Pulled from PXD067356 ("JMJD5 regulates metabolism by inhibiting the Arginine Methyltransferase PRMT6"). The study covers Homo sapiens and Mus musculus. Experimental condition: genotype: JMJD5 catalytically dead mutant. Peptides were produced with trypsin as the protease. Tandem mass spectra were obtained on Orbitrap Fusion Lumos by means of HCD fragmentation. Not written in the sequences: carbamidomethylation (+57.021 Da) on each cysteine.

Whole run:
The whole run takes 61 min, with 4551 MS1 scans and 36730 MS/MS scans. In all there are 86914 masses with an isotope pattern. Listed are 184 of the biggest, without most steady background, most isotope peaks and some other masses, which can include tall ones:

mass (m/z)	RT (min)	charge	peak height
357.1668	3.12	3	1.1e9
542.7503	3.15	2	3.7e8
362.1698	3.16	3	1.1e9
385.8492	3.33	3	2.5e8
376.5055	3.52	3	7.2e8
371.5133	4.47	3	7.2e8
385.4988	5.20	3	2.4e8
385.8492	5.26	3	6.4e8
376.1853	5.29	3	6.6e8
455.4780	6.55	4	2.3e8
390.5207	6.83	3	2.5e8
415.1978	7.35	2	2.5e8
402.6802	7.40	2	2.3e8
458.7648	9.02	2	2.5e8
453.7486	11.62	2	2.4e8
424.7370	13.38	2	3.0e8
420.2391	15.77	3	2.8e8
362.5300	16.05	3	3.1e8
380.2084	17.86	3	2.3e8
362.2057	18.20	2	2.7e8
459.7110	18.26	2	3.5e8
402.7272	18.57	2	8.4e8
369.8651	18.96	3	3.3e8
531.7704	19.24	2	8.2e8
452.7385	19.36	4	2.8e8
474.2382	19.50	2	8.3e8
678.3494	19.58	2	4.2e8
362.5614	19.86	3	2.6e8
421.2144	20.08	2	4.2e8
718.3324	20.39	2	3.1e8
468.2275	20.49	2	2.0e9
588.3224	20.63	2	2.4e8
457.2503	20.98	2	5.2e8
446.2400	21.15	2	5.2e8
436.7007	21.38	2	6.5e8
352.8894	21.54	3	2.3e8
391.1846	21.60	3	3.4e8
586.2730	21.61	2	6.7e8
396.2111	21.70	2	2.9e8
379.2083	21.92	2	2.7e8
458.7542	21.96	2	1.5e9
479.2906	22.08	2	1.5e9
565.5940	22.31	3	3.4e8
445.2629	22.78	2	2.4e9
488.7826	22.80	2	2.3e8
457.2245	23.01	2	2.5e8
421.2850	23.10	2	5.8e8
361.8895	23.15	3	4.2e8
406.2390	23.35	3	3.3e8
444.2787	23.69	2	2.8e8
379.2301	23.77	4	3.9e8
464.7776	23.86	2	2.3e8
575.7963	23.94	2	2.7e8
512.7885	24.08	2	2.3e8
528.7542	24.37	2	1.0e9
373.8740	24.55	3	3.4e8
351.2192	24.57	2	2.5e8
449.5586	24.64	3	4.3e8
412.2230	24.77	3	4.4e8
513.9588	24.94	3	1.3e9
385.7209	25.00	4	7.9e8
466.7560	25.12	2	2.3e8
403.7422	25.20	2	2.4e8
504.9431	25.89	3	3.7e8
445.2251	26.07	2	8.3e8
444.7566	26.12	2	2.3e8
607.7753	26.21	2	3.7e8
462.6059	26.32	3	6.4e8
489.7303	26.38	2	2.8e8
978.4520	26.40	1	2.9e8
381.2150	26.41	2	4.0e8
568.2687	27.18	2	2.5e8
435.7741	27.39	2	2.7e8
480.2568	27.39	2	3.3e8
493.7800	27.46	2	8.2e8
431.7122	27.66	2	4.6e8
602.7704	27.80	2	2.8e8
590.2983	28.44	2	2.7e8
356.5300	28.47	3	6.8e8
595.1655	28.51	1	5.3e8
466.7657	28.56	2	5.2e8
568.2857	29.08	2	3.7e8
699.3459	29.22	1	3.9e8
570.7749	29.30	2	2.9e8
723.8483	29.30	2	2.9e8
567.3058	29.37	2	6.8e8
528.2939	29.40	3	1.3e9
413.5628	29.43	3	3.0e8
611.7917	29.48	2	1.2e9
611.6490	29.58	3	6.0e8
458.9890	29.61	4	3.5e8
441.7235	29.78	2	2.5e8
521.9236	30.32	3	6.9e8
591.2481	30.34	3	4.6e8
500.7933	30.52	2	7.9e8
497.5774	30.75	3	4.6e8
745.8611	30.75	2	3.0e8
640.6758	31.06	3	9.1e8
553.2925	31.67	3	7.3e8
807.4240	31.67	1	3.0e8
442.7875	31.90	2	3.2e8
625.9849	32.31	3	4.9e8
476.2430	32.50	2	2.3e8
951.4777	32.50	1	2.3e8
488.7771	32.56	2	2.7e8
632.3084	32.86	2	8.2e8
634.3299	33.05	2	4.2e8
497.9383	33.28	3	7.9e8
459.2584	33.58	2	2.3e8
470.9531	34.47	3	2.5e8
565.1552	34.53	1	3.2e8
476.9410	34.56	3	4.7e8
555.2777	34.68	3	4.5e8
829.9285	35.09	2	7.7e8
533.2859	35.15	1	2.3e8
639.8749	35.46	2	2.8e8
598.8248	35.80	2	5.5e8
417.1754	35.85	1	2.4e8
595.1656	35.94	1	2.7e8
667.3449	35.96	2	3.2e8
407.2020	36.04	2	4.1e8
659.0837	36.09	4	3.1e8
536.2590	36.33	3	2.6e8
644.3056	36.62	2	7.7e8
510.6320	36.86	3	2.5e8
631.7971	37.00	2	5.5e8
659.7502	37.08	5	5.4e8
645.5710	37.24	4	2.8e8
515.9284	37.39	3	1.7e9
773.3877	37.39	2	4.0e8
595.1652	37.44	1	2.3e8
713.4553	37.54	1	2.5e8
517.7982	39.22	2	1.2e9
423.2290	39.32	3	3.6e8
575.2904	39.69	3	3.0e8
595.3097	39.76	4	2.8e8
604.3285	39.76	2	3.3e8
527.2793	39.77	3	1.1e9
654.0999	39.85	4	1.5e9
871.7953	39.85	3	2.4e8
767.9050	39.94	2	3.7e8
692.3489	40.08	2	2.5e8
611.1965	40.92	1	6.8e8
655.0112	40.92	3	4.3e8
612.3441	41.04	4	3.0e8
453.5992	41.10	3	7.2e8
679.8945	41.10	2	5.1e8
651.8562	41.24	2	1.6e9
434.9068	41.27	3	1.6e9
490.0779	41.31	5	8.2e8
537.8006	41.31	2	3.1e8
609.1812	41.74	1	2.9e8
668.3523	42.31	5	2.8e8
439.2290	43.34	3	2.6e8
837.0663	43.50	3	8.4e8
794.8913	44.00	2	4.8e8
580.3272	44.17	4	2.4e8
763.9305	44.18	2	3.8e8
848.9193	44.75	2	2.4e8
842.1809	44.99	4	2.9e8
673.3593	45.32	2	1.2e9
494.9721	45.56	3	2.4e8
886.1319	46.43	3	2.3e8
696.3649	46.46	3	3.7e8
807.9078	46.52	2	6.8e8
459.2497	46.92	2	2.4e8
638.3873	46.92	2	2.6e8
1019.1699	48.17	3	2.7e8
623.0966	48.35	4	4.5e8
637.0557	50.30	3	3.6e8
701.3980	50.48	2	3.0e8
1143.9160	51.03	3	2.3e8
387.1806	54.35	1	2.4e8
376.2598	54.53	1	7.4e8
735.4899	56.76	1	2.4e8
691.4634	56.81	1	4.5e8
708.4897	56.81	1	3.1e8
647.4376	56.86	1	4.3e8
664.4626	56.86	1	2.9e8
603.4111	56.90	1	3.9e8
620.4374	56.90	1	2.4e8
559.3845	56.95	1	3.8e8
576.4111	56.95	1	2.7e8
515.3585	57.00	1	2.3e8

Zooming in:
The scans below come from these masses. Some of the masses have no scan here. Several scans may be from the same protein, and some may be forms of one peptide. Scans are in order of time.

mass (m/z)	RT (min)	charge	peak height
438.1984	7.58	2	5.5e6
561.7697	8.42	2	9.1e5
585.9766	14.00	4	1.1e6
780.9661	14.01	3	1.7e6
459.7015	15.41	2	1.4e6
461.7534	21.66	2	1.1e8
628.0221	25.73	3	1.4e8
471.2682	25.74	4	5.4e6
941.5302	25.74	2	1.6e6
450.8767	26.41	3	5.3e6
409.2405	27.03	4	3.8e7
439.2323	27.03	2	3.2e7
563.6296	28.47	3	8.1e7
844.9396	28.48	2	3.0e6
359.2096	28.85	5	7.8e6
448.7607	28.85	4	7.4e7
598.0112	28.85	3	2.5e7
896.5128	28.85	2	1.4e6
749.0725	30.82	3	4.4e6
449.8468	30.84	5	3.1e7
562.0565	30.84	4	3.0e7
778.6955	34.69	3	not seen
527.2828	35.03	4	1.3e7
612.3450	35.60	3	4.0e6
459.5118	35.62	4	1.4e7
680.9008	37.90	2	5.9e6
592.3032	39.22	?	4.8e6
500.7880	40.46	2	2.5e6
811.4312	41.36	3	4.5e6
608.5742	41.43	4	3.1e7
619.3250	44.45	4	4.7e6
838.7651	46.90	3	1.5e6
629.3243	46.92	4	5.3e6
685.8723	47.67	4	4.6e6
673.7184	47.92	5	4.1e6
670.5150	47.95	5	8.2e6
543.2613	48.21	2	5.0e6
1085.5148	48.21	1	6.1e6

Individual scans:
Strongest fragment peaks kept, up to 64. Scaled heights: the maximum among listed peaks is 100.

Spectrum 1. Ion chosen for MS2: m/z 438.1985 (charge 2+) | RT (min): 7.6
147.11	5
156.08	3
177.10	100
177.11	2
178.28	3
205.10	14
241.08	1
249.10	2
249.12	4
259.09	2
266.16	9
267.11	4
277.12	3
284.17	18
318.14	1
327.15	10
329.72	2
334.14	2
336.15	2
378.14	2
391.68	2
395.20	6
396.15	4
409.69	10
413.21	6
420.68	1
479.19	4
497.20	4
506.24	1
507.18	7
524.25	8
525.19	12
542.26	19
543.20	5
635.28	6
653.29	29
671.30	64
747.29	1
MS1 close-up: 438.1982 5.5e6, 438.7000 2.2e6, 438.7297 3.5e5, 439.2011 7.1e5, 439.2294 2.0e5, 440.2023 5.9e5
Peak annotations: 177.10 -> a2, 671.30 -> y5, 653.29 -> y5-H2O, 542.26 -> y4, 284.17 -> y2, 205.10 -> b2, 525.19 -> int. EEEH, 409.69 -> y6 2+, 327.15 -> y5-H2O 2+, 266.16 -> y2-H2O, 524.25 -> y4-H2O, 413.21 -> y3, 395.20 -> y3-H2O, 147.11 -> y1, 267.11 -> int. EH, 396.15 -> int. EEH, 249.12 -> int. FE-CO, 277.12 -> int. FE, 378.14 -> int. EEH-H2O, 249.10 -> int. EH-H2O, 336.15 -> y5 2+, 334.14 -> b3, 259.09 -> int. EE, 241.08 -> int. EE-H2O
Best candidate: GFEEEHK
How sure: almost certain
Could also be: n/a

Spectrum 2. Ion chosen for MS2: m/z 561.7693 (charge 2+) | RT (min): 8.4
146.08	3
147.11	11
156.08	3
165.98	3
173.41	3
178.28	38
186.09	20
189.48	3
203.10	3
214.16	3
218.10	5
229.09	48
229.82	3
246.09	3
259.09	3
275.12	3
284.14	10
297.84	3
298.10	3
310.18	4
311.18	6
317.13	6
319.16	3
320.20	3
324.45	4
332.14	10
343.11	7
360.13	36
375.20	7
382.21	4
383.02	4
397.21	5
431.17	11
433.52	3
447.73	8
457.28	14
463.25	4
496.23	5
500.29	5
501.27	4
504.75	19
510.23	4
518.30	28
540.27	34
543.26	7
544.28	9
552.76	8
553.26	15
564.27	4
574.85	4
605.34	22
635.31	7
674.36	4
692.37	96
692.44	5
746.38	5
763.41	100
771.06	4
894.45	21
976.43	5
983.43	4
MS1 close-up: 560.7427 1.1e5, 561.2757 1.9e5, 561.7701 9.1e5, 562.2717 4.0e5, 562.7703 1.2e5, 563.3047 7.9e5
Peak annotations: 763.41 -> y7, 692.37 -> y6, 229.09 -> b2, 360.13 -> b3, 518.30 -> y4, 605.34 -> y5, 894.45 -> y8, 504.75 -> y9 2+, 553.26 -> precursor-NH3 2+, 431.17 -> b4, 147.11 -> y1, 332.14 -> a3, 447.73 -> y8 2+, 552.76 -> precursor-H2O 2+, 343.11 -> b3-NH3, 317.13 -> int. NMA, 746.38 -> y7-NH3, 496.23 -> y9-NH3 2+, 500.29 -> y4-H2O, 218.10 -> int. NM-CO, 976.43 -> b9, 674.36 -> y6-H2O, 382.21 -> y7 2+, 501.27 -> y4-NH3, 246.09 -> int. NM
Best candidate: (carb)-ANMASSSQRK
How sure: highly likely
Could also be: n/a

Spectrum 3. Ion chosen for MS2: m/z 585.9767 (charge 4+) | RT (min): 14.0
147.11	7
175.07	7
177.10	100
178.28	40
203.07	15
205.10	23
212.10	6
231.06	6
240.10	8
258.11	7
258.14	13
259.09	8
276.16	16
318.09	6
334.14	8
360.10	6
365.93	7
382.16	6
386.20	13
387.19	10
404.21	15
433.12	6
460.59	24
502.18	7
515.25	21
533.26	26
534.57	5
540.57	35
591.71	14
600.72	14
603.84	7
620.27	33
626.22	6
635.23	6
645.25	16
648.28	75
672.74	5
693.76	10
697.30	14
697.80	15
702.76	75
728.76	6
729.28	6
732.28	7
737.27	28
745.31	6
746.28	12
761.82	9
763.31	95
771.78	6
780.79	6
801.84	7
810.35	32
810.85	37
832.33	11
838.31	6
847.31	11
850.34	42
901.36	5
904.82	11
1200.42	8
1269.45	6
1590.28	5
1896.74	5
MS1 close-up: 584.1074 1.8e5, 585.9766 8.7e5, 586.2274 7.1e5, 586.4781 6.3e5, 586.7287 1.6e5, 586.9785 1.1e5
Against scan 1, this peptide measures about 1465.50 Da heavier. The peaks in common include scan 1's b2, b3 and y1.
Peak annotations: 177.10 -> a2, 763.31 -> y6, 702.76 -> b12 2+, 648.28 -> y5, 850.34 -> y7, 737.27 -> b13-H2O 2+, 533.26 -> y4, 205.10 -> b2, 515.25 -> y4-H2O, 276.16 -> y2, 645.25 -> b11 2+, 404.21 -> y3, 203.07 -> int. DS, 386.20 -> y3-H2O, 258.14 -> y2-H2O, 746.28 -> b13 2+, 904.82 -> b16 2+, 832.33 -> y7-H2O, 847.31 -> b15 2+, 387.19 -> y3-NH3, 693.76 -> b12-H2O 2+, 334.14 -> b3, 259.09 -> int. EE, 240.10 -> int. EQ-H2O, 175.07 -> int. SS, 258.11 -> int. EQ, 502.18 -> int. DEQE, 147.11 -> y1, 729.28 -> b6, 745.31 -> y6-H2O, 231.06 -> int. DD, 433.12 -> int. DSDD, 780.79 -> b14-H2O 2+, 360.10 -> int. DDE, 382.16 -> y6 2+, 838.31 -> b15-H2O 2+, 318.09 -> int. DSD
Best candidate: GFEEEHKDSDDDSSDDEQEK
How sure: almost certain
Could also be: n/a

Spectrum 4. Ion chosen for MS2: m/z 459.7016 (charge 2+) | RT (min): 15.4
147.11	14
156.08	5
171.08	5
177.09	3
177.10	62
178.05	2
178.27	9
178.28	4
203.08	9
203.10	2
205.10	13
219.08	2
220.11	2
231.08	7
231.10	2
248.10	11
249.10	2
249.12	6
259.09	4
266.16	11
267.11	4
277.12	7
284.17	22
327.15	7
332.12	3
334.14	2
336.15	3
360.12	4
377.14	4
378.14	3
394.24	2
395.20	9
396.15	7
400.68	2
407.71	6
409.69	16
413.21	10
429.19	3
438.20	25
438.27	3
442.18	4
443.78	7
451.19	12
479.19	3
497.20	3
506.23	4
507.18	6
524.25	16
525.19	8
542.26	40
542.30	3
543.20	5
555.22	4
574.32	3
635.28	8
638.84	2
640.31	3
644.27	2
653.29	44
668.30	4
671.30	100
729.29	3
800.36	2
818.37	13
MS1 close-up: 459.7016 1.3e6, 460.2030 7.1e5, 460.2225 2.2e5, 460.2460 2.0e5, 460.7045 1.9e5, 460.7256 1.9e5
Against scan 1, this peptide measures about 43.01 Da heavier. The peaks in common include scan 1's y1, y2, y3, y4, y5, y5 2+ and y6 2+. Moved by the same mass: scan 1's b2 to 248.10, b3 to 377.14.
Peak annotations: 671.30 -> y5, 653.29 -> y5-H2O, 542.26 -> y4, 284.17 -> y2, 524.25 -> y4-H2O, 409.69 -> y6 2+, 147.11 -> y1, 818.37 -> y6, 451.19 -> precursor-NH3 2+, 248.10 -> b2, 266.16 -> y2-H2O, 413.21 -> y3, 395.20 -> y3-H2O, 525.19 -> int. EEEH, 327.15 -> y5-H2O 2+, 277.12 -> int. FE, 396.15 -> int. EEH, 249.12 -> int. FE-CO, 267.11 -> int. EH, 377.14 -> b3, 259.09 -> int. EE, 336.15 -> y5 2+, 378.14 -> int. EEH-H2O, 800.36 -> y6-H2O, 220.11 -> a2, 249.10 -> int. EH-H2O, 231.10 -> int. EE-CO, 400.68 -> y6-H2O 2+
Best candidate: (carb)-GFEEEHK
How sure: highly likely
Could also be: n/a

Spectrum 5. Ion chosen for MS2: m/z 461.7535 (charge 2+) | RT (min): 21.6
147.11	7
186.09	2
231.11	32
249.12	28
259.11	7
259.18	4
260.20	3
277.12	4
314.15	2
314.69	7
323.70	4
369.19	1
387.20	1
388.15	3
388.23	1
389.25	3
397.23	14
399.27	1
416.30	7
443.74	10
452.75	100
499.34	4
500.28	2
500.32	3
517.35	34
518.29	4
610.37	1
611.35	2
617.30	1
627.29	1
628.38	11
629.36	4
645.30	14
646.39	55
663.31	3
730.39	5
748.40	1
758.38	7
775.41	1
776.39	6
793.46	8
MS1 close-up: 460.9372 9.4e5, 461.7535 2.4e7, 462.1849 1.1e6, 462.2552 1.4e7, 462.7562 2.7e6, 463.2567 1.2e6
Peak annotations: 452.75 -> precursor-H2O 2+, 646.39 -> y5, 517.35 -> y4, 249.12 -> a2, 645.30 -> b5-H2O, 397.23 -> y6 2+, 628.38 -> y5-H2O, 793.46 -> y6, 416.30 -> y3, 259.11 -> b2-H2O, 147.11 -> y1, 758.38 -> b6-H2O, 314.69 -> y5-H2O 2+, 776.39 -> b6, 277.12 -> b2, 323.70 -> y5 2+, 259.18 -> y4 2+, 499.34 -> y4-H2O, 629.36 -> y5-NH3, 500.32 -> y4-NH3, 260.20 -> y2, 663.31 -> b5, 388.15 -> b3-H2O, 500.28 -> int. ETRL, 387.20 -> int. ETR, 399.27 -> y3-NH3, 388.23 -> y6-H2O 2+, 748.40 -> a6, 369.19 -> int. ETR-H2O
Best candidate: EFETRLK
How sure: almost certain
Could also be: n/a

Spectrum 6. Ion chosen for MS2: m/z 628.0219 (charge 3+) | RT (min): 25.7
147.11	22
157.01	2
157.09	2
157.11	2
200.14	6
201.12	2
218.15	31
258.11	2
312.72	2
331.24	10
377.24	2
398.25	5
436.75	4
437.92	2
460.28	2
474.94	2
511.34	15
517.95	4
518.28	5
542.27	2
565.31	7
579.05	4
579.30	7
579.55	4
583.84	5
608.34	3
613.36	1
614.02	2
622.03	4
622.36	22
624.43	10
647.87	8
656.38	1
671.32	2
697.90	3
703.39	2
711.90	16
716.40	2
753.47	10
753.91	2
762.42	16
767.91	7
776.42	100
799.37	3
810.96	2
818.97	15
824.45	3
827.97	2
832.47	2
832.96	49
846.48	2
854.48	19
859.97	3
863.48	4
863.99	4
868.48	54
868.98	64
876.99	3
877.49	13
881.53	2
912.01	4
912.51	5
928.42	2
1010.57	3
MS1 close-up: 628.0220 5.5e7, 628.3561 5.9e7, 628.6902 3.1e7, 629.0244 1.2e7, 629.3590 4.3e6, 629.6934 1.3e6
Peak annotations: 776.42 -> b13 2+, 868.98 -> b15 2+ 13C, 868.48 -> b15 2+, 832.96 -> b14 2+, 218.15 -> y2, 147.11 -> y1, 622.36 -> precursor-NH3 3+, 854.48 -> y7-H2O, 711.90 -> b12 2+, 818.97 -> y14-H2O 2+, 511.34 -> b5, 624.43 -> b6, 753.47 -> b7, 331.24 -> y3, 647.87 -> b11 2+, 565.31 -> y9 2+, 767.91 -> b13-NH3 2+, 200.14 -> y2-H2O, 583.84 -> b10 2+, 398.25 -> b4, 863.99 -> y15 2+ 13C, 622.03 -> precursor-H2O 3+, 863.48 -> y15 2+, 436.75 -> y7 2+, 1010.57 -> b9, 824.45 -> b14-NH3 2+, 859.97 -> b15-NH3 2+, 377.24 -> b7 2+, 460.28 -> y4, 312.72 -> b6 2+, 703.39 -> b12-NH3 2+, 881.53 -> b8, 827.97 -> y14 2+, 258.11 -> int. EQ, 201.12 -> y2-NH3, 542.27 -> int. QERQ, 716.40 -> y6
Best candidate: RAAVLLEQERQQEIAK
How sure: almost certain
Could also be: n/a

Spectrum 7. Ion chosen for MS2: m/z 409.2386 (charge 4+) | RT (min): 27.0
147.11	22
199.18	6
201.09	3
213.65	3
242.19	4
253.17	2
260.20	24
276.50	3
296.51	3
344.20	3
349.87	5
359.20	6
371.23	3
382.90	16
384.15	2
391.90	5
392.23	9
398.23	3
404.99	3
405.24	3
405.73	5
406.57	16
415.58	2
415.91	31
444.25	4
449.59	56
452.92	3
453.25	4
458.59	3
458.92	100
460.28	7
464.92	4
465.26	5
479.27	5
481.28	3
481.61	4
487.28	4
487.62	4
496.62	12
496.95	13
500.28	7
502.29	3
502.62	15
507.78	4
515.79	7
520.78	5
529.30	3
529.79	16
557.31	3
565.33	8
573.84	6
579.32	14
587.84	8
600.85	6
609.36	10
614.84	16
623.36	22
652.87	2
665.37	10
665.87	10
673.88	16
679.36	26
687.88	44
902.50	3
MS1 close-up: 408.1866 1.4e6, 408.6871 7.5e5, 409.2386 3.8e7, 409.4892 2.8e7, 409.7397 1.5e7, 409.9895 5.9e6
Peak annotations: 458.92 -> b11 3+, 687.88 -> b11 2+, 415.91 -> b10 3+, 679.36 -> b11-NH3 2+, 260.20 -> y2, 623.36 -> b10 2+, 147.11 -> y1, 614.84 -> b10-NH3 2+, 529.79 -> b8-NH3 2+, 673.88 -> y11-H2O 2+, 579.32 -> b9-NH3 2+, 496.95 -> b12 3+ 13C, 496.62 -> b12 3+, 392.23 -> b9 3+, 587.84 -> b9 2+, 460.28 -> y4, 359.20 -> b8 3+, 405.73 -> b6-NH3 2+, 479.27 -> b7-NH3 2+, 444.25 -> int. RRM, 242.19 -> y2-H2O, 201.09 -> int. AE, 404.99 -> precursor-NH3 4+, 405.24 -> b6-H2O 2+, 529.30 -> b8-H2O 2+, 276.50 -> b6 3+, 213.65 -> b3 2+, 371.23 -> y3-H2O, 253.17 -> b2-NH3
Best candidate: LRRMNRFTVAELK
How sure: almost certain
Could also be: n/a

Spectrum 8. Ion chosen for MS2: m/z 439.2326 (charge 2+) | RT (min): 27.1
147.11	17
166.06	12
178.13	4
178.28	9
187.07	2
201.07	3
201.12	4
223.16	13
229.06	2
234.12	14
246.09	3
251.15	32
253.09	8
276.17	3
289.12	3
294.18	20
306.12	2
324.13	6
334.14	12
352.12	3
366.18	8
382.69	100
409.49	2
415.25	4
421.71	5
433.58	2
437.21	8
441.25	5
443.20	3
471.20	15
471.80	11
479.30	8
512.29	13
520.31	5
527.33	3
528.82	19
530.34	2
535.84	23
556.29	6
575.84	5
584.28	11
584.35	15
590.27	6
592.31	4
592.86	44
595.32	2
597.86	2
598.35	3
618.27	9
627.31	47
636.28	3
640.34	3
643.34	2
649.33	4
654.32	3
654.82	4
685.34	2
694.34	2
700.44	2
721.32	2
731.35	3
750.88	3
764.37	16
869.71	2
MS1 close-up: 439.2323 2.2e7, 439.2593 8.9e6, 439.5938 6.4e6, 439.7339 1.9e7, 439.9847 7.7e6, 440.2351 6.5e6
Peak annotations: 382.69 -> y6 2+, 627.31 -> y5, 251.15 -> b2, 294.18 -> y2, 147.11 -> y1, 764.37 -> y6, 471.20 -> int. HDAF, 512.29 -> y4, 223.16 -> a2, 334.14 -> int. DAF, 584.28 -> b5, 253.09 -> int. HD, 366.18 -> b3, 437.21 -> b4, 556.29 -> a5, 324.13 -> int. HDA, 441.25 -> y3, 731.35 -> b6, 276.17 -> y2-H2O, 187.07 -> int. DA
Best candidate: LHDAFFK
How sure: almost certain
Could also be: n/a

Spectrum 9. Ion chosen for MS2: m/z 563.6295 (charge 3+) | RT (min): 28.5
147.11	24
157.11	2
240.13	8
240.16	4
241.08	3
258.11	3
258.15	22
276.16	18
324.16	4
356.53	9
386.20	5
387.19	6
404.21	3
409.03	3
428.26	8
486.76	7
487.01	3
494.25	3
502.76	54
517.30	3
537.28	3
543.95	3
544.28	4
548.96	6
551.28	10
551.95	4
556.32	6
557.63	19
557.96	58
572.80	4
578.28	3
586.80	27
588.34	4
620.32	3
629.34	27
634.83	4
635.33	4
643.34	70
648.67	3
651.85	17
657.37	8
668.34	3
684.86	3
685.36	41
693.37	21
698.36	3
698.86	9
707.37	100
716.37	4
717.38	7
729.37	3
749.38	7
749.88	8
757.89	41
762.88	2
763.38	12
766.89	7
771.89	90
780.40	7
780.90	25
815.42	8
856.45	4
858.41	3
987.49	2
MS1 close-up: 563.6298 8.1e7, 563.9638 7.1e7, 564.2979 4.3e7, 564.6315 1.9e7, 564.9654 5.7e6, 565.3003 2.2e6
Peak annotations: 707.37 -> b12 2+, 771.89 -> b13 2+, 643.34 -> b11 2+, 557.96 -> precursor-NH3 3+, 502.76 -> y8 2+, 685.36 -> b6, 757.89 -> y13-H2O 2+, 586.80 -> b10 2+, 147.11 -> y1, 258.15 -> y2-H2O, 557.63 -> precursor-H2O 3+, 276.16 -> y2, 763.38 -> b13-NH3 2+, 551.28 -> b9 2+, 698.86 -> b12-NH3 2+, 428.26 -> b4, 657.37 -> a6, 486.76 -> b8 2+, 766.89 -> y13 2+, 717.38 -> y6, 387.19 -> y3-NH3, 556.32 -> b5, 386.20 -> y3-H2O, 716.37 -> y12 2+, 856.45 -> y7-NH3, 635.33 -> b11-NH3 2+ 13C, 634.83 -> b11-NH3 2+, 588.34 -> y5, 404.21 -> y3, 494.25 -> y8-NH3 2+, 517.30 -> y4, 668.34 -> b6-NH3, 698.36 -> b12-H2O 2+, 578.28 -> b10-NH3 2+, 258.11 -> int. QE, 987.49 -> y8-NH3, 762.88 -> b13-H2O 2+
Best candidate: RTGIQEMREALQEK
How sure: almost certain
Could also be: n/a

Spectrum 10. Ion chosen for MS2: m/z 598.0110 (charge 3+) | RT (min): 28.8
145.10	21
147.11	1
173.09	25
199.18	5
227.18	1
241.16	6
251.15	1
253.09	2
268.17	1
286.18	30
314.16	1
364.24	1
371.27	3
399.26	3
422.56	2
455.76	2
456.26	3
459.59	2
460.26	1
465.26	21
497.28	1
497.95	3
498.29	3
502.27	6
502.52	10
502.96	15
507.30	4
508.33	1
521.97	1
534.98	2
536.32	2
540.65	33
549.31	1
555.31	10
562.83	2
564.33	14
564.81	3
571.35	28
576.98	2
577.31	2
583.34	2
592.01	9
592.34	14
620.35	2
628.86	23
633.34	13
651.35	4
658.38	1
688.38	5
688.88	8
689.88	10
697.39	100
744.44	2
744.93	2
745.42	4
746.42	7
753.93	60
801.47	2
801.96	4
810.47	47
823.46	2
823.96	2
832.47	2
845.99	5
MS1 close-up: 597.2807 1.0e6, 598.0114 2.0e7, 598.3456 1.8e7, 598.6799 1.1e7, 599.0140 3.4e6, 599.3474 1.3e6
Peak annotations: 697.39 -> y13 2+, 753.93 -> y14 2+, 810.47 -> y15 2+, 540.65 -> y15 3+, 286.18 -> b3, 571.35 -> y11 2+, 173.09 -> b2, 628.86 -> y12 2+, 145.10 -> y3 2+, 502.96 -> y14 3+, 564.33 -> y16 3+, 592.34 -> precursor-NH3 3+, 633.34 -> b6-H2O, 592.01 -> precursor-H2O 3+, 688.88 -> y13-NH3 2+, 845.99 -> y16 2+, 199.18 -> int. LI-CO, 688.38 -> y13-H2O 2+, 745.42 -> y14-NH3 2+, 801.96 -> y15-NH3 2+, 651.35 -> b6, 371.27 -> a4, 399.26 -> b4, 744.93 -> y14-H2O 2+, 536.32 -> b5, 744.44 -> y7, 620.35 -> y12-NH3 2+, 823.96 -> b16 2+ 13C, 801.47 -> y15-H2O 2+, 823.46 -> b16 2+, 253.09 -> int. HD, 562.83 -> y11-NH3 2+, 508.33 -> a5, 147.11 -> y1, 268.17 -> b3-H2O, 227.18 -> int. LI, 364.24 -> int. LIH, 251.15 -> int. IH
Best candidate: TALIHDGLARGIREAAK
How sure: almost certain
Could also be: n/a

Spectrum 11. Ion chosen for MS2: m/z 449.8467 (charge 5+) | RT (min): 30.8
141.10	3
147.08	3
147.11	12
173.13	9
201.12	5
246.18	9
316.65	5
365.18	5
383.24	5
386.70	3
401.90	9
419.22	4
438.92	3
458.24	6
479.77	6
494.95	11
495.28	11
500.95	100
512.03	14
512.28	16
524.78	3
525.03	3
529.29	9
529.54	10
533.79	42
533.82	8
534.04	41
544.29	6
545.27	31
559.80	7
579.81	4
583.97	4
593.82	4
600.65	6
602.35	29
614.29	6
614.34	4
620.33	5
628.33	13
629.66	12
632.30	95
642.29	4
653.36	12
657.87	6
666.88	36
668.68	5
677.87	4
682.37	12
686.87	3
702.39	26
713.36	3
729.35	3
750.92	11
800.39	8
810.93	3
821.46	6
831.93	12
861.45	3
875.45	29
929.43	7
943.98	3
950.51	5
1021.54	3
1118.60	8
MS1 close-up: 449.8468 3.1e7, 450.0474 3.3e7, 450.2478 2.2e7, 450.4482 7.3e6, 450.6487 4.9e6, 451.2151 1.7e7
Peak annotations: 500.95 -> y13 3+, 666.88 -> y11 2+, 602.35 -> y10 2+, 702.39 -> y12 2+, 512.28 -> y4, 653.36 -> y17 3+, 147.11 -> y1, 682.37 -> y18 3+, 750.92 -> y13 2+, 246.18 -> y2, 401.90 -> y10 3+, 173.13 -> a2, 533.82 -> y9 2+, 657.87 -> y11-H2O 2+, 458.24 -> int. VRSD, 383.24 -> y3, 620.33 -> y16 3+, 201.12 -> b2, 810.93 -> b15 2+
Best candidate: LSSVRSDPAEHLRTAIEHVK
How sure: almost certain
Could also be: n/a

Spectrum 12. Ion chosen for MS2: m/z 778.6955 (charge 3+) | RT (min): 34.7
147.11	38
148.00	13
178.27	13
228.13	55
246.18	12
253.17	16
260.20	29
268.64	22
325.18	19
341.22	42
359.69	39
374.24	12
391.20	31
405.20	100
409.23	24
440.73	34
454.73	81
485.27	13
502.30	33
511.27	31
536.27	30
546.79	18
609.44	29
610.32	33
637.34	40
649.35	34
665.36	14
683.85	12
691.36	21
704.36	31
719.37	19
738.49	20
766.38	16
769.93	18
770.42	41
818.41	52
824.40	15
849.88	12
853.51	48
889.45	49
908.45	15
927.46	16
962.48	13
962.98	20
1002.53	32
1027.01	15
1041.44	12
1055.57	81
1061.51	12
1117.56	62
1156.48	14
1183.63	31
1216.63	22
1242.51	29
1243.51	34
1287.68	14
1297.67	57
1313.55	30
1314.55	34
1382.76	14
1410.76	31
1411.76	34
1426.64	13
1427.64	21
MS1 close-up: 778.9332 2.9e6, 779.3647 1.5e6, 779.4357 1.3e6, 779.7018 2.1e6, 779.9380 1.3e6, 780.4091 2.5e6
Peak annotations: 405.20 -> b6 2+, 454.73 -> b7 2+, 637.34 -> y5, 147.11 -> y1, 1243.51 -> y10 13C, 1314.55 -> y11 13C, 649.35 -> b5, 511.27 -> b8 2+, 1313.55 -> y11, 536.27 -> b4, 1242.51 -> y10, 268.64 -> b4 2+, 1427.64 -> y12 13C, 325.18 -> b5 2+, 546.79 -> b9 2+, 766.38 -> y6, 908.45 -> b7, 1426.64 -> y12, 246.18 -> y2, 1041.44 -> y8
Best candidate: (carb)-RQAHLCVLASNCDEPMYVK
How sure: about even
Could also be: n/a

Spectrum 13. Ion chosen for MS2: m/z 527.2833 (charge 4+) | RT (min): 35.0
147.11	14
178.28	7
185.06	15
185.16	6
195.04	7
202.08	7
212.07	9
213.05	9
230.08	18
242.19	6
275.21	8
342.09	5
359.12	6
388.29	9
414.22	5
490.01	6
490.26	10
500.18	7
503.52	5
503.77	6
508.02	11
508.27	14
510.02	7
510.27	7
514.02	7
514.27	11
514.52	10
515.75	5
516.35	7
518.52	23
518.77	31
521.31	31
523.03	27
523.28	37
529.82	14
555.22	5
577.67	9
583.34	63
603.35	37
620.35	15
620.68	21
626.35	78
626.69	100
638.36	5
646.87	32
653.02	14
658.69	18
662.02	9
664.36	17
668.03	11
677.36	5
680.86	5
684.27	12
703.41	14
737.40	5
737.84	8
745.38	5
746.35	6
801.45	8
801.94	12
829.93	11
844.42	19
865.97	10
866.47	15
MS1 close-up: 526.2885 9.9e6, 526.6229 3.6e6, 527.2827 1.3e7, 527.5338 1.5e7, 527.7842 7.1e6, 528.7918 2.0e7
Peak annotations: 626.69 -> y15 3+ 13C, 626.35 -> y15 3+, 583.34 -> y14 3+, 603.35 -> y10 2+, 523.28 -> precursor-NH3 4+ 13C, 646.87 -> y11 2+, 521.31 -> y13 3+, 523.03 -> precursor-NH3 4+, 230.08 -> b2, 664.36 -> y16 3+, 703.41 -> y12 2+, 147.11 -> y1, 529.82 -> y9 2+, 684.27 -> b5-NH3, 213.05 -> b2-NH3, 388.29 -> y3, 212.07 -> b2-H2O, 737.84 -> b12-NH3 2+, 275.21 -> y2, 516.35 -> y4, 202.08 -> a2, 242.19 -> int. LK, 746.35 -> b12 2+, 359.12 -> b3, 342.09 -> b3-NH3, 638.36 -> y11-NH3 2+
Best candidate: DNEWRLSFARSEVQLKK
How sure: almost certain
Could also be: n/a

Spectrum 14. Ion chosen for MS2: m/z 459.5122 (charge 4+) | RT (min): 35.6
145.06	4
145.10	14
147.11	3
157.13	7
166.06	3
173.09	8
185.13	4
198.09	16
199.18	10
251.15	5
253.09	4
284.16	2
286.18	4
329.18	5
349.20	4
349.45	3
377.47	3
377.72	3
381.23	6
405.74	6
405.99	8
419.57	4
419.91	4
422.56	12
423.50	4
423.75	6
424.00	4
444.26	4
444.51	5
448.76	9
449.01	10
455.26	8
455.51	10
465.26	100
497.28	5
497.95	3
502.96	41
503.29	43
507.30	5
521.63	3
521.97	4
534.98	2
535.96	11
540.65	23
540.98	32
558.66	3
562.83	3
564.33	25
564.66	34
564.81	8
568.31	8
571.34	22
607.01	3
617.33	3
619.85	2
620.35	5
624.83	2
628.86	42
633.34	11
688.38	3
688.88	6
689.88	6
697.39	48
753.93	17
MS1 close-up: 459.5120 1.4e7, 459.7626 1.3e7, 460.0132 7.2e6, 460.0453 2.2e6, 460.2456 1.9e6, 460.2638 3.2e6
Against scan 10, this peptide measures about 43.01 Da heavier. Shared peaks include scan 10's y3 2+, y11 2+, y12 2+, y13 2+, y14 2+, y14 3+, y15 3+ and y16 3+. Moved by the same mass: that scan's b3 to 329.18.
Peak annotations: 465.26 -> y13 3+, 697.39 -> y13 2+, 503.29 -> y14 3+ 13C, 628.86 -> y12 2+, 502.96 -> y14 3+, 564.66 -> y16 3+ 13C, 540.98 -> y15 3+ 13C, 564.33 -> y16 3+, 540.65 -> y15 3+, 571.34 -> y11 2+, 753.93 -> y14 2+, 198.09 -> b2-H2O, 145.10 -> y3 2+, 455.51 -> precursor-NH3 4+ 13C, 405.99 -> y15 4+ 13C, 455.26 -> precursor-NH3 4+, 157.13 -> int. AL-CO, 423.75 -> y16 4+ 13C, 381.23 -> y11 3+, 405.74 -> y15 4+, 688.88 -> y13-NH3 2+, 251.15 -> int. IH, 620.35 -> y12-NH3 2+, 329.18 -> b3, 185.13 -> int. AL, 419.91 -> y12 3+ 13C, 419.57 -> y12 3+, 424.00 -> y16 4+ 13C2, 253.09 -> int. HD, 423.50 -> y16 4+, 145.06 -> b1, 377.47 -> y14 4+, 377.72 -> y14 4+ 13C, 688.38 -> y13-H2O 2+, 562.83 -> y11-NH3 2+, 147.11 -> y1, 619.85 -> y12-H2O 2+
Best candidate: (carb)-TALIHDGLARGIREAAK
How sure: highly likely
Could also be: n/a

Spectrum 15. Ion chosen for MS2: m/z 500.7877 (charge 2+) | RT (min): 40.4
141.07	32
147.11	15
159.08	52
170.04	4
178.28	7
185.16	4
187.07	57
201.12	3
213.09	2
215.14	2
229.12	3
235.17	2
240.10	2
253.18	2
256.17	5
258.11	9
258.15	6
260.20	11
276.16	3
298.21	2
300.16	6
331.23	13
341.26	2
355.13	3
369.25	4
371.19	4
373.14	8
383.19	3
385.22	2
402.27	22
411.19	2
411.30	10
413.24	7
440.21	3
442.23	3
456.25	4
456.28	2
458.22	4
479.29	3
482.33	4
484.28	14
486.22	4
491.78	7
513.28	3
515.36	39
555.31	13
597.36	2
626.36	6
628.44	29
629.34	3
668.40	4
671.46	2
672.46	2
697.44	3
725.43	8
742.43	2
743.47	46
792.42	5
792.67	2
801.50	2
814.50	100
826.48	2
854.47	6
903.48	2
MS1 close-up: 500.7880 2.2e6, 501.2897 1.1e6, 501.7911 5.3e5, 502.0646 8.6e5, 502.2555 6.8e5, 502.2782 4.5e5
Peak annotations: 814.50 -> y8, 187.07 -> b2, 159.08 -> a2, 743.47 -> y7, 515.36 -> y5, 628.44 -> y6, 402.27 -> y4, 147.11 -> y1, 331.23 -> y3, 260.20 -> y2, 258.11 -> b3, 373.14 -> b4, 491.78 -> precursor-H2O 2+, 413.24 -> int. ADIL, 300.16 -> int. ADI, 256.17 -> int. LAA, 369.25 -> int. ILAA, 486.22 -> b5, 458.22 -> a5, 201.12 -> int. DI-CO, 355.13 -> b4-H2O, 229.12 -> int. DI, 298.21 -> int. ILA, 240.10 -> b3-H2O
Best candidate: GEADILAALK
How sure: almost certain
Could also be: n/a

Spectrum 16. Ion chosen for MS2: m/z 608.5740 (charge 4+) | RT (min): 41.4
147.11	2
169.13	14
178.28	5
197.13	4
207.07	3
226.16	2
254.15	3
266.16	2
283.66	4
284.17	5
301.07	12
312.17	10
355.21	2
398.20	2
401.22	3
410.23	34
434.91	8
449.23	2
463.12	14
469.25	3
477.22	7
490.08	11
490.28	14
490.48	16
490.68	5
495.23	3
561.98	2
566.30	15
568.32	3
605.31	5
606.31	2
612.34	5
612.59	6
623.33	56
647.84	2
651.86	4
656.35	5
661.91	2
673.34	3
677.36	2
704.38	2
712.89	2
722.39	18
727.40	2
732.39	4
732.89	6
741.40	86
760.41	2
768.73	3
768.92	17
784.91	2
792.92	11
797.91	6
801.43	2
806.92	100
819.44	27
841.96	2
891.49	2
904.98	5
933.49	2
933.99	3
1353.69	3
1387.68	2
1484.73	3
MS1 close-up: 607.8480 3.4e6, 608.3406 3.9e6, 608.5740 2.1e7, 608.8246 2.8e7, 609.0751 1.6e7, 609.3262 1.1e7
Peak annotations: 806.92 -> b15 2+, 741.40 -> b14 2+, 623.33 -> y6, 410.23 -> y8 2+, 819.44 -> y8, 722.39 -> y7, 566.30 -> y5, 169.13 -> int. PV-CO, 312.17 -> y6 2+, 797.91 -> b15-H2O 2+, 732.89 -> b14-NH3 2+, 656.35 -> b12 2+, 904.98 -> b17 2+, 284.17 -> y2, 732.39 -> b14-H2O 2+, 651.86 -> y13-H2O 2+, 283.66 -> y5 2+, 197.13 -> int. PV, 933.99 -> b18 2+ 13C, 254.15 -> int. PVG, 469.25 -> y4, 712.89 -> b13 2+, 704.38 -> b13-NH3 2+, 226.16 -> b2, 147.11 -> y1, 933.49 -> b18 2+, 266.16 -> y2-H2O, 398.20 -> b4, 355.21 -> y3
Best candidate: KPGDLSDELRISLGMPVGPNAHK
How sure: almost certain
Could also be: n/a

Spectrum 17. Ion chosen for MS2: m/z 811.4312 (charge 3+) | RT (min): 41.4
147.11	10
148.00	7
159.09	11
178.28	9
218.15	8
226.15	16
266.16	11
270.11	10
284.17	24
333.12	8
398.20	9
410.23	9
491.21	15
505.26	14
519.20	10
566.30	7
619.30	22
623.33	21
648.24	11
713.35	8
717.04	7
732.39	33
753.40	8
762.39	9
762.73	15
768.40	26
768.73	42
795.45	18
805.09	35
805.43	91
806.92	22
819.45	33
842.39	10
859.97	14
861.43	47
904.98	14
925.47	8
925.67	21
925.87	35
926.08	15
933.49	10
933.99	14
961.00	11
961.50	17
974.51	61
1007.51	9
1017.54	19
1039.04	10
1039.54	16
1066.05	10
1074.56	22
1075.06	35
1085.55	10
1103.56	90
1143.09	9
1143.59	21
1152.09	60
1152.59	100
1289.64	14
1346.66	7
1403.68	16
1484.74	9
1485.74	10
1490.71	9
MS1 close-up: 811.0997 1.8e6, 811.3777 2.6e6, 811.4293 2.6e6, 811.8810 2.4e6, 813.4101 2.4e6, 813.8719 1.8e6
Peak annotations: 1152.59 -> y22 2+ 13C, 805.43 -> precursor-NH3 3+, 1103.56 -> y21 2+, 1152.09 -> y22 2+, 768.73 -> y22 3+ 13C, 805.09 -> precursor-H2O 3+, 1075.06 -> y20 2+, 819.45 -> y8, 732.39 -> b14-H2O 2+, 768.40 -> y22 3+, 284.17 -> y2, 1074.56 -> b21 2+, 806.92 -> b15 2+, 1143.59 -> y22-NH3 2+, 623.33 -> y6, 1017.54 -> y19 2+, 795.45 -> y15 2+, 961.50 -> y18 2+ 13C, 226.15 -> b2, 1039.54 -> b20 2+ 13C, 859.97 -> y16 2+, 904.98 -> b17 2+, 933.99 -> b18 2+ 13C, 961.00 -> y18 2+, 266.16 -> y2-H2O, 933.49 -> b18 2+, 1066.05 -> b21-NH3 2+, 842.39 -> b8, 270.11 -> int. PGD, 147.11 -> y1, 1039.04 -> b20 2+, 1143.09 -> b22 2+, 398.20 -> b4, 1007.51 -> y10, 410.23 -> y8 2+, 713.35 -> b7, 566.30 -> y5, 717.04 -> y20 3+
Best candidate: KPGDLSDELRISLGMPVGPNAHK as its M+1 isotope
How sure: almost certain
Could also be: n/a

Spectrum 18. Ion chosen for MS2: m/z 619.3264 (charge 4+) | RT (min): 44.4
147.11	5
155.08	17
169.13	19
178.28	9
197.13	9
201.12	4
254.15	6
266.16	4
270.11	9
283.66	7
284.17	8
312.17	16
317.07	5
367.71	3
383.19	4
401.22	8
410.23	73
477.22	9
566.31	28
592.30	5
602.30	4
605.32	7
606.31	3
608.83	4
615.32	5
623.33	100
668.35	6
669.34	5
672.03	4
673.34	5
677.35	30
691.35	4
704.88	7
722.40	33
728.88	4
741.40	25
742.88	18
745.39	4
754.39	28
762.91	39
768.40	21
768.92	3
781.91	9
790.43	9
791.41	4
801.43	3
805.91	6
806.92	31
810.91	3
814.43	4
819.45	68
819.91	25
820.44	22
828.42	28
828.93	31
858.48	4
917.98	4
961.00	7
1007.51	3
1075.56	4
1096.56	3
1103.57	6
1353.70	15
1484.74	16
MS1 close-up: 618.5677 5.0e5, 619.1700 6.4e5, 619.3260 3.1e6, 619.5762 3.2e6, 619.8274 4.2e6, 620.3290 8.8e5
Compared with scan 16, the neutral mass is about 43.01 Da heavier. Recurring here: that scan's y2, y5, y5 2+, y6, y6 2+, y7, y8 and y8 2+. Moved by the same mass, divided by the ion's charge: that scan's b14 2+ to 762.91, b15 2+ to 828.42.
Peak annotations: 623.33 -> y6, 410.23 -> y8 2+, 819.45 -> y8, 762.91 -> b14 2+, 722.40 -> y7, 828.93 -> b15 2+ 13C, 566.31 -> y5, 754.39 -> b14-NH3 2+, 828.42 -> b15 2+, 819.91 -> b15-NH3 2+, 768.40 -> y22 3+, 169.13 -> int. PV-CO, 155.08 -> b3-NH3 2+, 312.17 -> y6 2+, 197.13 -> int. PV, 270.11 -> int. PGD, 284.17 -> y2, 283.66 -> y5 2+, 961.00 -> y18 2+, 254.15 -> int. PVG, 1103.57 -> y21 2+, 147.11 -> y1, 201.12 -> int. LS, 266.16 -> y2-H2O, 383.19 -> int. PGDL, 1007.51 -> y10
Best candidate: (carb)-KPGDLSDELRISLGMPVGPNAHK
How sure: highly likely
Could also be: n/a

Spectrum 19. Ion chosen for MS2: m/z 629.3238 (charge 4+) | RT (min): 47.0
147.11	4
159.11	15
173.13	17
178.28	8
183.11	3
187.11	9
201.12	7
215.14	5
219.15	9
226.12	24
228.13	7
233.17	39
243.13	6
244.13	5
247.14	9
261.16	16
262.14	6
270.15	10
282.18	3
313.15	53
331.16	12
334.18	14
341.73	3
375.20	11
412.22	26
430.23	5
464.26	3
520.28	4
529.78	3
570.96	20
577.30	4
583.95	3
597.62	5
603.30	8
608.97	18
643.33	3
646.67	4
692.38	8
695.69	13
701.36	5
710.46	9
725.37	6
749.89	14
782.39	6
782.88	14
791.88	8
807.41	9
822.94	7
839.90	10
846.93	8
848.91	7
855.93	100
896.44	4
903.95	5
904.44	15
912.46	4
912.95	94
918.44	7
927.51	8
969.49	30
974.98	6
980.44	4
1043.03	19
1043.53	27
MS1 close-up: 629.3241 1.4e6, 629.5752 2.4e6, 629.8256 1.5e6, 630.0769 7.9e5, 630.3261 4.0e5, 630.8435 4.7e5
Peak annotations: 855.93 -> y14 2+, 912.95 -> y15 2+, 313.15 -> b3-H2O, 233.17 -> int. FI-CO, 969.49 -> y16 2+, 1043.53 -> y17 2+ 13C, 412.22 -> b4-H2O, 226.12 -> b2-H2O, 570.96 -> y14 3+, 1043.03 -> y17 2+, 608.97 -> y15 3+, 173.13 -> int. IS-CO, 261.16 -> int. FI, 159.11 -> int. SV-CO, 904.44 -> y15-NH3 2+, 334.18 -> int. SVF, 749.89 -> y12 2+, 695.69 -> y17 3+, 331.16 -> b3, 375.20 -> int. FIN, 219.15 -> int. VF-CO, 187.11 -> int. SV, 247.14 -> int. VF, 807.41 -> y13 2+, 846.93 -> y14-H2O 2+, 692.38 -> y11 2+, 201.12 -> int. IS, 228.13 -> int. IN, 262.14 -> y2, 903.95 -> y15-H2O 2+, 430.23 -> b4, 244.13 -> b2, 646.67 -> y16 3+, 912.46 -> y7-H2O, 577.30 -> b5, 147.11 -> y1, 183.11 -> int. IS-H2O
Best candidate: (carb)-SISVFINPDDVTRPHFRIDDK
How sure: highly likely
Could also be: n/a

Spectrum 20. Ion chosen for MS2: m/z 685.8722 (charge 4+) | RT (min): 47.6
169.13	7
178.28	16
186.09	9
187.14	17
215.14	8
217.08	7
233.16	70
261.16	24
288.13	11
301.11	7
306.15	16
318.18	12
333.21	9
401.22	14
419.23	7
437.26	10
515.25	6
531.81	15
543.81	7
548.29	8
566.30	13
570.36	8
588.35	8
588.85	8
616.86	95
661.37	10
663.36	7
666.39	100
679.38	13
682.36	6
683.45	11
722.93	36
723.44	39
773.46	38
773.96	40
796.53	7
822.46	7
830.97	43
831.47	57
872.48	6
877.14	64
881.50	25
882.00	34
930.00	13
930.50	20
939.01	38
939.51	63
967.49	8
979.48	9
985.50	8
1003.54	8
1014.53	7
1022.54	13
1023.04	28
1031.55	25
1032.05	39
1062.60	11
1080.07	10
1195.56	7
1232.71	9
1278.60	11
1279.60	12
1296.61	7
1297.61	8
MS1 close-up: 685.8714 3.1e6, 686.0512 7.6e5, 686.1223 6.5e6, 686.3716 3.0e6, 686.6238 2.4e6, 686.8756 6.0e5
Peak annotations: 666.39 -> y12 2+, 616.86 -> y11 2+, 233.16 -> a2, 939.51 -> y17 2+ 13C, 831.47 -> y15 2+ 13C, 830.97 -> y15 2+, 773.96 -> y14 2+ 13C, 1032.05 -> y19 2+ 13C, 723.44 -> y13 2+ 13C, 773.46 -> y14 2+, 939.01 -> y17 2+, 722.93 -> y13 2+, 882.00 -> y16 2+ 13C, 1023.04 -> y19-NH3 2+, 881.50 -> y16 2+, 1031.55 -> y19 2+, 261.16 -> b2, 930.50 -> y17-NH3 2+, 187.14 -> int. TL-CO, 306.15 -> int. GFT, 531.81 -> y9 2+, 566.30 -> b5, 930.00 -> y17-H2O 2+, 1022.54 -> y19-H2O 2+, 679.38 -> b6, 318.18 -> b3, 1279.60 -> b12-H2O 13C, 288.13 -> int. GFT-H2O, 1278.60 -> b12-H2O, 1062.60 -> y9, 661.37 -> b6-H2O, 186.09 -> int. GQ, 333.21 -> y3, 1232.71 -> y11, 979.48 -> b9, 215.14 -> int. TL, 548.29 -> b5-H2O, 588.85 -> y10 2+ 13C, 1297.61 -> b12 13C, 588.35 -> y10 2+, 1195.56 -> b11, 217.08 -> int. DT, 419.23 -> int. IGFT, 822.46 -> y15-NH3 2+, 1296.61 -> b12, 301.11 -> int. GQD, 872.48 -> y16-H2O 2+
Best candidate: FIGFTLGQDTDTLVGLPRPIHESVK
How sure: almost certain
Could also be: n/a

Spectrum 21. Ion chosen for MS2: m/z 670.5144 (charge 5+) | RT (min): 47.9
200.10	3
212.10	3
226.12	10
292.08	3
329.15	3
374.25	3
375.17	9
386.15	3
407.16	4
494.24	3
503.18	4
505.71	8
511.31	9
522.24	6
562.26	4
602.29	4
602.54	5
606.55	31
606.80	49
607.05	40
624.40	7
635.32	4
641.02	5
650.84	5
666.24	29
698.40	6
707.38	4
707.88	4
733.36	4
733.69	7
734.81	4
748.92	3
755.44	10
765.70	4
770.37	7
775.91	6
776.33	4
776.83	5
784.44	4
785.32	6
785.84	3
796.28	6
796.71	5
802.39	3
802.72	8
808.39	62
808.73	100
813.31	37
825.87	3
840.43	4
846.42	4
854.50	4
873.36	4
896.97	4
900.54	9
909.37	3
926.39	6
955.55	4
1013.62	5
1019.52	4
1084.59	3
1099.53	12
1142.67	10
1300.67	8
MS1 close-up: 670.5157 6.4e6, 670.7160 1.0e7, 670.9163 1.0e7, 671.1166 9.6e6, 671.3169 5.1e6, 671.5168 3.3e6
Peak annotations: 808.73 -> y20 3+ 13C, 808.39 -> y20 3+, 813.31 -> b6, 666.24 -> b5, 1099.53 -> y18 2+, 755.44 -> y6, 375.17 -> int. PNY, 511.31 -> y4, 1300.67 -> y11, 624.40 -> y5, 733.69 -> y18 3+ 13C, 796.28 -> b6-NH3, 926.39 -> b7, 775.91 -> y13 2+, 522.24 -> int. PNYF, 650.84 -> y11 2+, 733.36 -> y18 3+, 635.32 -> int. PNYFI, 707.88 -> y12 2+ 13C, 955.55 -> y8, 503.18 -> b4, 854.50 -> y7, 840.43 -> y14 2+, 896.97 -> y15 2+, 707.38 -> y12 2+, 1019.52 -> y17 2+, 292.08 -> b2, 374.25 -> y3, 1084.59 -> y9, 909.37 -> b7-NH3, 386.15 -> int. PQC
Best candidate: MCPNYFIPQCNMLEHLSEETVMLHARK
How sure: almost certain
Could also be: n/a
Another precursor seems to contribute: AQELGLVELLEK (2+), giving 200.10 -> b2, 329.15 -> b3, 900.54 -> y8, 1013.62 -> y9, 1142.67 -> y10

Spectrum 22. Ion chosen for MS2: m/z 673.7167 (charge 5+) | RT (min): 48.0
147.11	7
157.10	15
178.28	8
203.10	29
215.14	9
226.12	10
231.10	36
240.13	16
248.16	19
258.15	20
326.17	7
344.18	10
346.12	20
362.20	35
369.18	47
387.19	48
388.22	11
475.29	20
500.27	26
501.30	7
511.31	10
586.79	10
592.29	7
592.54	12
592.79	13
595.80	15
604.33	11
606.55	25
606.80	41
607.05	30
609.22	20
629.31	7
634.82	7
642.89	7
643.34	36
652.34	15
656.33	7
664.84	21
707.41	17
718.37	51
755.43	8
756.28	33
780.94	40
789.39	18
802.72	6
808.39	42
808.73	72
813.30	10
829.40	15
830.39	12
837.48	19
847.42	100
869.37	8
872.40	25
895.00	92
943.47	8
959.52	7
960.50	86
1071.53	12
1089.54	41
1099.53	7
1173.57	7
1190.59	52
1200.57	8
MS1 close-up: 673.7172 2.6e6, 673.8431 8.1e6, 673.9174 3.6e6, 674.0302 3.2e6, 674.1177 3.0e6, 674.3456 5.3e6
Peak annotations: 362.20 -> y9 3+, 837.48 -> y7-NH3, 813.30 -> b6, 511.31 -> y4, 755.43 -> y6, 147.11 -> y1
Best candidate: MCPNYFIPQCNM(ox)LEHLSEETVMLHARK
How sure: about even
Could also be: M(ox)CPNYFIPQCNMLEHLSEETVMLHARK, less likely; MCPNYFIPQCNMLEHLSEETVM(ox)LHARK, less likely

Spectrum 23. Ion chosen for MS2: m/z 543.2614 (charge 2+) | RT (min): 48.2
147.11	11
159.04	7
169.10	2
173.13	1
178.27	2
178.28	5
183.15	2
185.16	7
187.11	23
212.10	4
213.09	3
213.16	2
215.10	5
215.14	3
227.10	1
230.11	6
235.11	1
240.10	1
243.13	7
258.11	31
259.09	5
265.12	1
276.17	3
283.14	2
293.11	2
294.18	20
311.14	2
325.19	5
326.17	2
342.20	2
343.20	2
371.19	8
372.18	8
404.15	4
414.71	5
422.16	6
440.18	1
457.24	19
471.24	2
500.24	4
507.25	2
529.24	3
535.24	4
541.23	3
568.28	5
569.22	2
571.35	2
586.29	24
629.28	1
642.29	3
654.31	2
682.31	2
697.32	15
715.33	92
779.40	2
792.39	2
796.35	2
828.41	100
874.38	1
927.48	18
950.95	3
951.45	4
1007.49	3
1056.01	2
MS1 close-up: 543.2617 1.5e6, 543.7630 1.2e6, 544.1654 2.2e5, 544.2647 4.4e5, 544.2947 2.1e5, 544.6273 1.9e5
Peak annotations: 828.41 -> y6, 715.33 -> y5, 258.11 -> b2, 586.29 -> y4, 294.18 -> y2, 457.24 -> y3, 927.48 -> y7, 697.32 -> y5-H2O, 147.11 -> y1, 372.18 -> int. IEE, 371.19 -> b3, 185.16 -> int. VI-CO, 159.04 -> b1, 243.13 -> int. IE, 230.11 -> a2, 422.16 -> int. EEY, 414.71 -> y6 2+, 259.09 -> int. EE, 568.28 -> y4-H2O, 404.15 -> int. EEY-H2O, 500.24 -> b4, 535.24 -> int. IEEY, 215.14 -> int. IE-CO, 276.17 -> y2-H2O, 213.16 -> int. VI, 343.20 -> a3, 293.11 -> int. EY, 569.22 -> int. EEYF, 283.14 -> int. YF-CO, 342.20 -> int. VIE, 471.24 -> int. VIEE, 311.14 -> int. YF, 240.10 -> b2-H2O, 440.18 -> int. EYF, 629.28 -> b5, 265.12 -> int. EY-CO
Best candidate: (carb)-DVIEEYFK
How sure: highly likely
Could also be: n/a

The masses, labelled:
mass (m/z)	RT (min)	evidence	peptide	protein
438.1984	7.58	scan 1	GFEEEHK	SF3B2
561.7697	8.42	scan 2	(carb)-ANMASSSQRK	CETN2
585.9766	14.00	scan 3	GFEEEHKDSDDDSSDDEQEK	SF3B2
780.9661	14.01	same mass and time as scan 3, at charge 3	GFEEEHKDSDDDSSDDEQEK	SF3B2
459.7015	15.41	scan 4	(carb)-GFEEEHK	SF3B2
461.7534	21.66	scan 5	EFETRLK	SF3B2
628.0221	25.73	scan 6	RAAVLLEQERQQEIAK	SF3B2
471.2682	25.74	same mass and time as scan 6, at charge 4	RAAVLLEQERQQEIAK	SF3B2
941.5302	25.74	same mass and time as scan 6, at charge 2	RAAVLLEQERQQEIAK	SF3B2
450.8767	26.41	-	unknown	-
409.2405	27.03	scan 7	LRRMNRFTVAELK	SF3B2
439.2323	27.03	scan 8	LHDAFFK	SF3B2
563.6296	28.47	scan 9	RTGIQEMREALQEK	SF3B2
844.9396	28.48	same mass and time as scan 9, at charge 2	RTGIQEMREALQEK	SF3B2
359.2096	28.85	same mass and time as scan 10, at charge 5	TALIHDGLARGIREAAK	RPS12
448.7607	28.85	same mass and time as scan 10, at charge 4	TALIHDGLARGIREAAK	RPS12
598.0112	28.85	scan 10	TALIHDGLARGIREAAK	RPS12
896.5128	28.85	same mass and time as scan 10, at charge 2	TALIHDGLARGIREAAK	RPS12
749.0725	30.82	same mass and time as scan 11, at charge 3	LSSVRSDPAEHLRTAIEHVK	MB21D2
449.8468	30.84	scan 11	LSSVRSDPAEHLRTAIEHVK	MB21D2
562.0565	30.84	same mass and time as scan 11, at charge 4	LSSVRSDPAEHLRTAIEHVK	MB21D2
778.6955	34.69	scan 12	(carb)-RQAHLCVLASNCDEPMYVK (uncertain)	RPS12, if the peptide is right
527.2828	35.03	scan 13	DNEWRLSFARSEVQLKK	MB21D2
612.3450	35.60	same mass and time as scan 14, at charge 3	(carb)-TALIHDGLARGIREAAK	RPS12
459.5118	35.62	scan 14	(carb)-TALIHDGLARGIREAAK	RPS12
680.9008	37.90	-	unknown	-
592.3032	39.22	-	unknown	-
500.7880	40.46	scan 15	GEADILAALK	TRIM26
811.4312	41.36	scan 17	KPGDLSDELRISLGMPVGPNAHK as its M+1 isotope	SF3B2
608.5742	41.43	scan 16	KPGDLSDELRISLGMPVGPNAHK	SF3B2
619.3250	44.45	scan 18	(carb)-KPGDLSDELRISLGMPVGPNAHK	SF3B2
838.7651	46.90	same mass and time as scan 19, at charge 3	(carb)-SISVFINPDDVTRPHFRIDDK	MB21D2
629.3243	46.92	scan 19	(carb)-SISVFINPDDVTRPHFRIDDK	MB21D2
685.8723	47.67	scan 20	FIGFTLGQDTDTLVGLPRPIHESVK	STRIP2
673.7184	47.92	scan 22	MCPNYFIPQCNM(ox)LEHLSEETVMLHARK (only a guess)	MB21D2, if the peptide is right
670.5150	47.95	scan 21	MCPNYFIPQCNMLEHLSEETVMLHARK	MB21D2
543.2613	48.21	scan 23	(carb)-DVIEEYFK	RPS12
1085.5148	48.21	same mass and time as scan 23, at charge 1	(carb)-DVIEEYFK	RPS12

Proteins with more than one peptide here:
- Scans 1, 3, 4, 5, 6, 7, 8, 9, 16, 17 and 18: 8 peptides of Splicing factor 3B subunit 2 (SF3B2, Q13435). These scans cover residues 183-198, 423-442, 454-466, 530-543, 571-577, 596-602 and 605-627 of its 895 residues.
- Scans 10, 14 and 23: 2 peptides of Small ribosomal subunit protein eS12 (RPS12, P25398). These scans cover residues 24-40 and 122-129 of its 132 residues. Scan 12 may belong here too.
- Scans 11, 13, 19 and 21: 4 peptides of Nucleotidyltransferase MB21D2 (MB21D2, Q8IYB1). These scans cover residues 284-300, 373-419 and 469-489 of its 491 residues. Scan 22 may belong here too.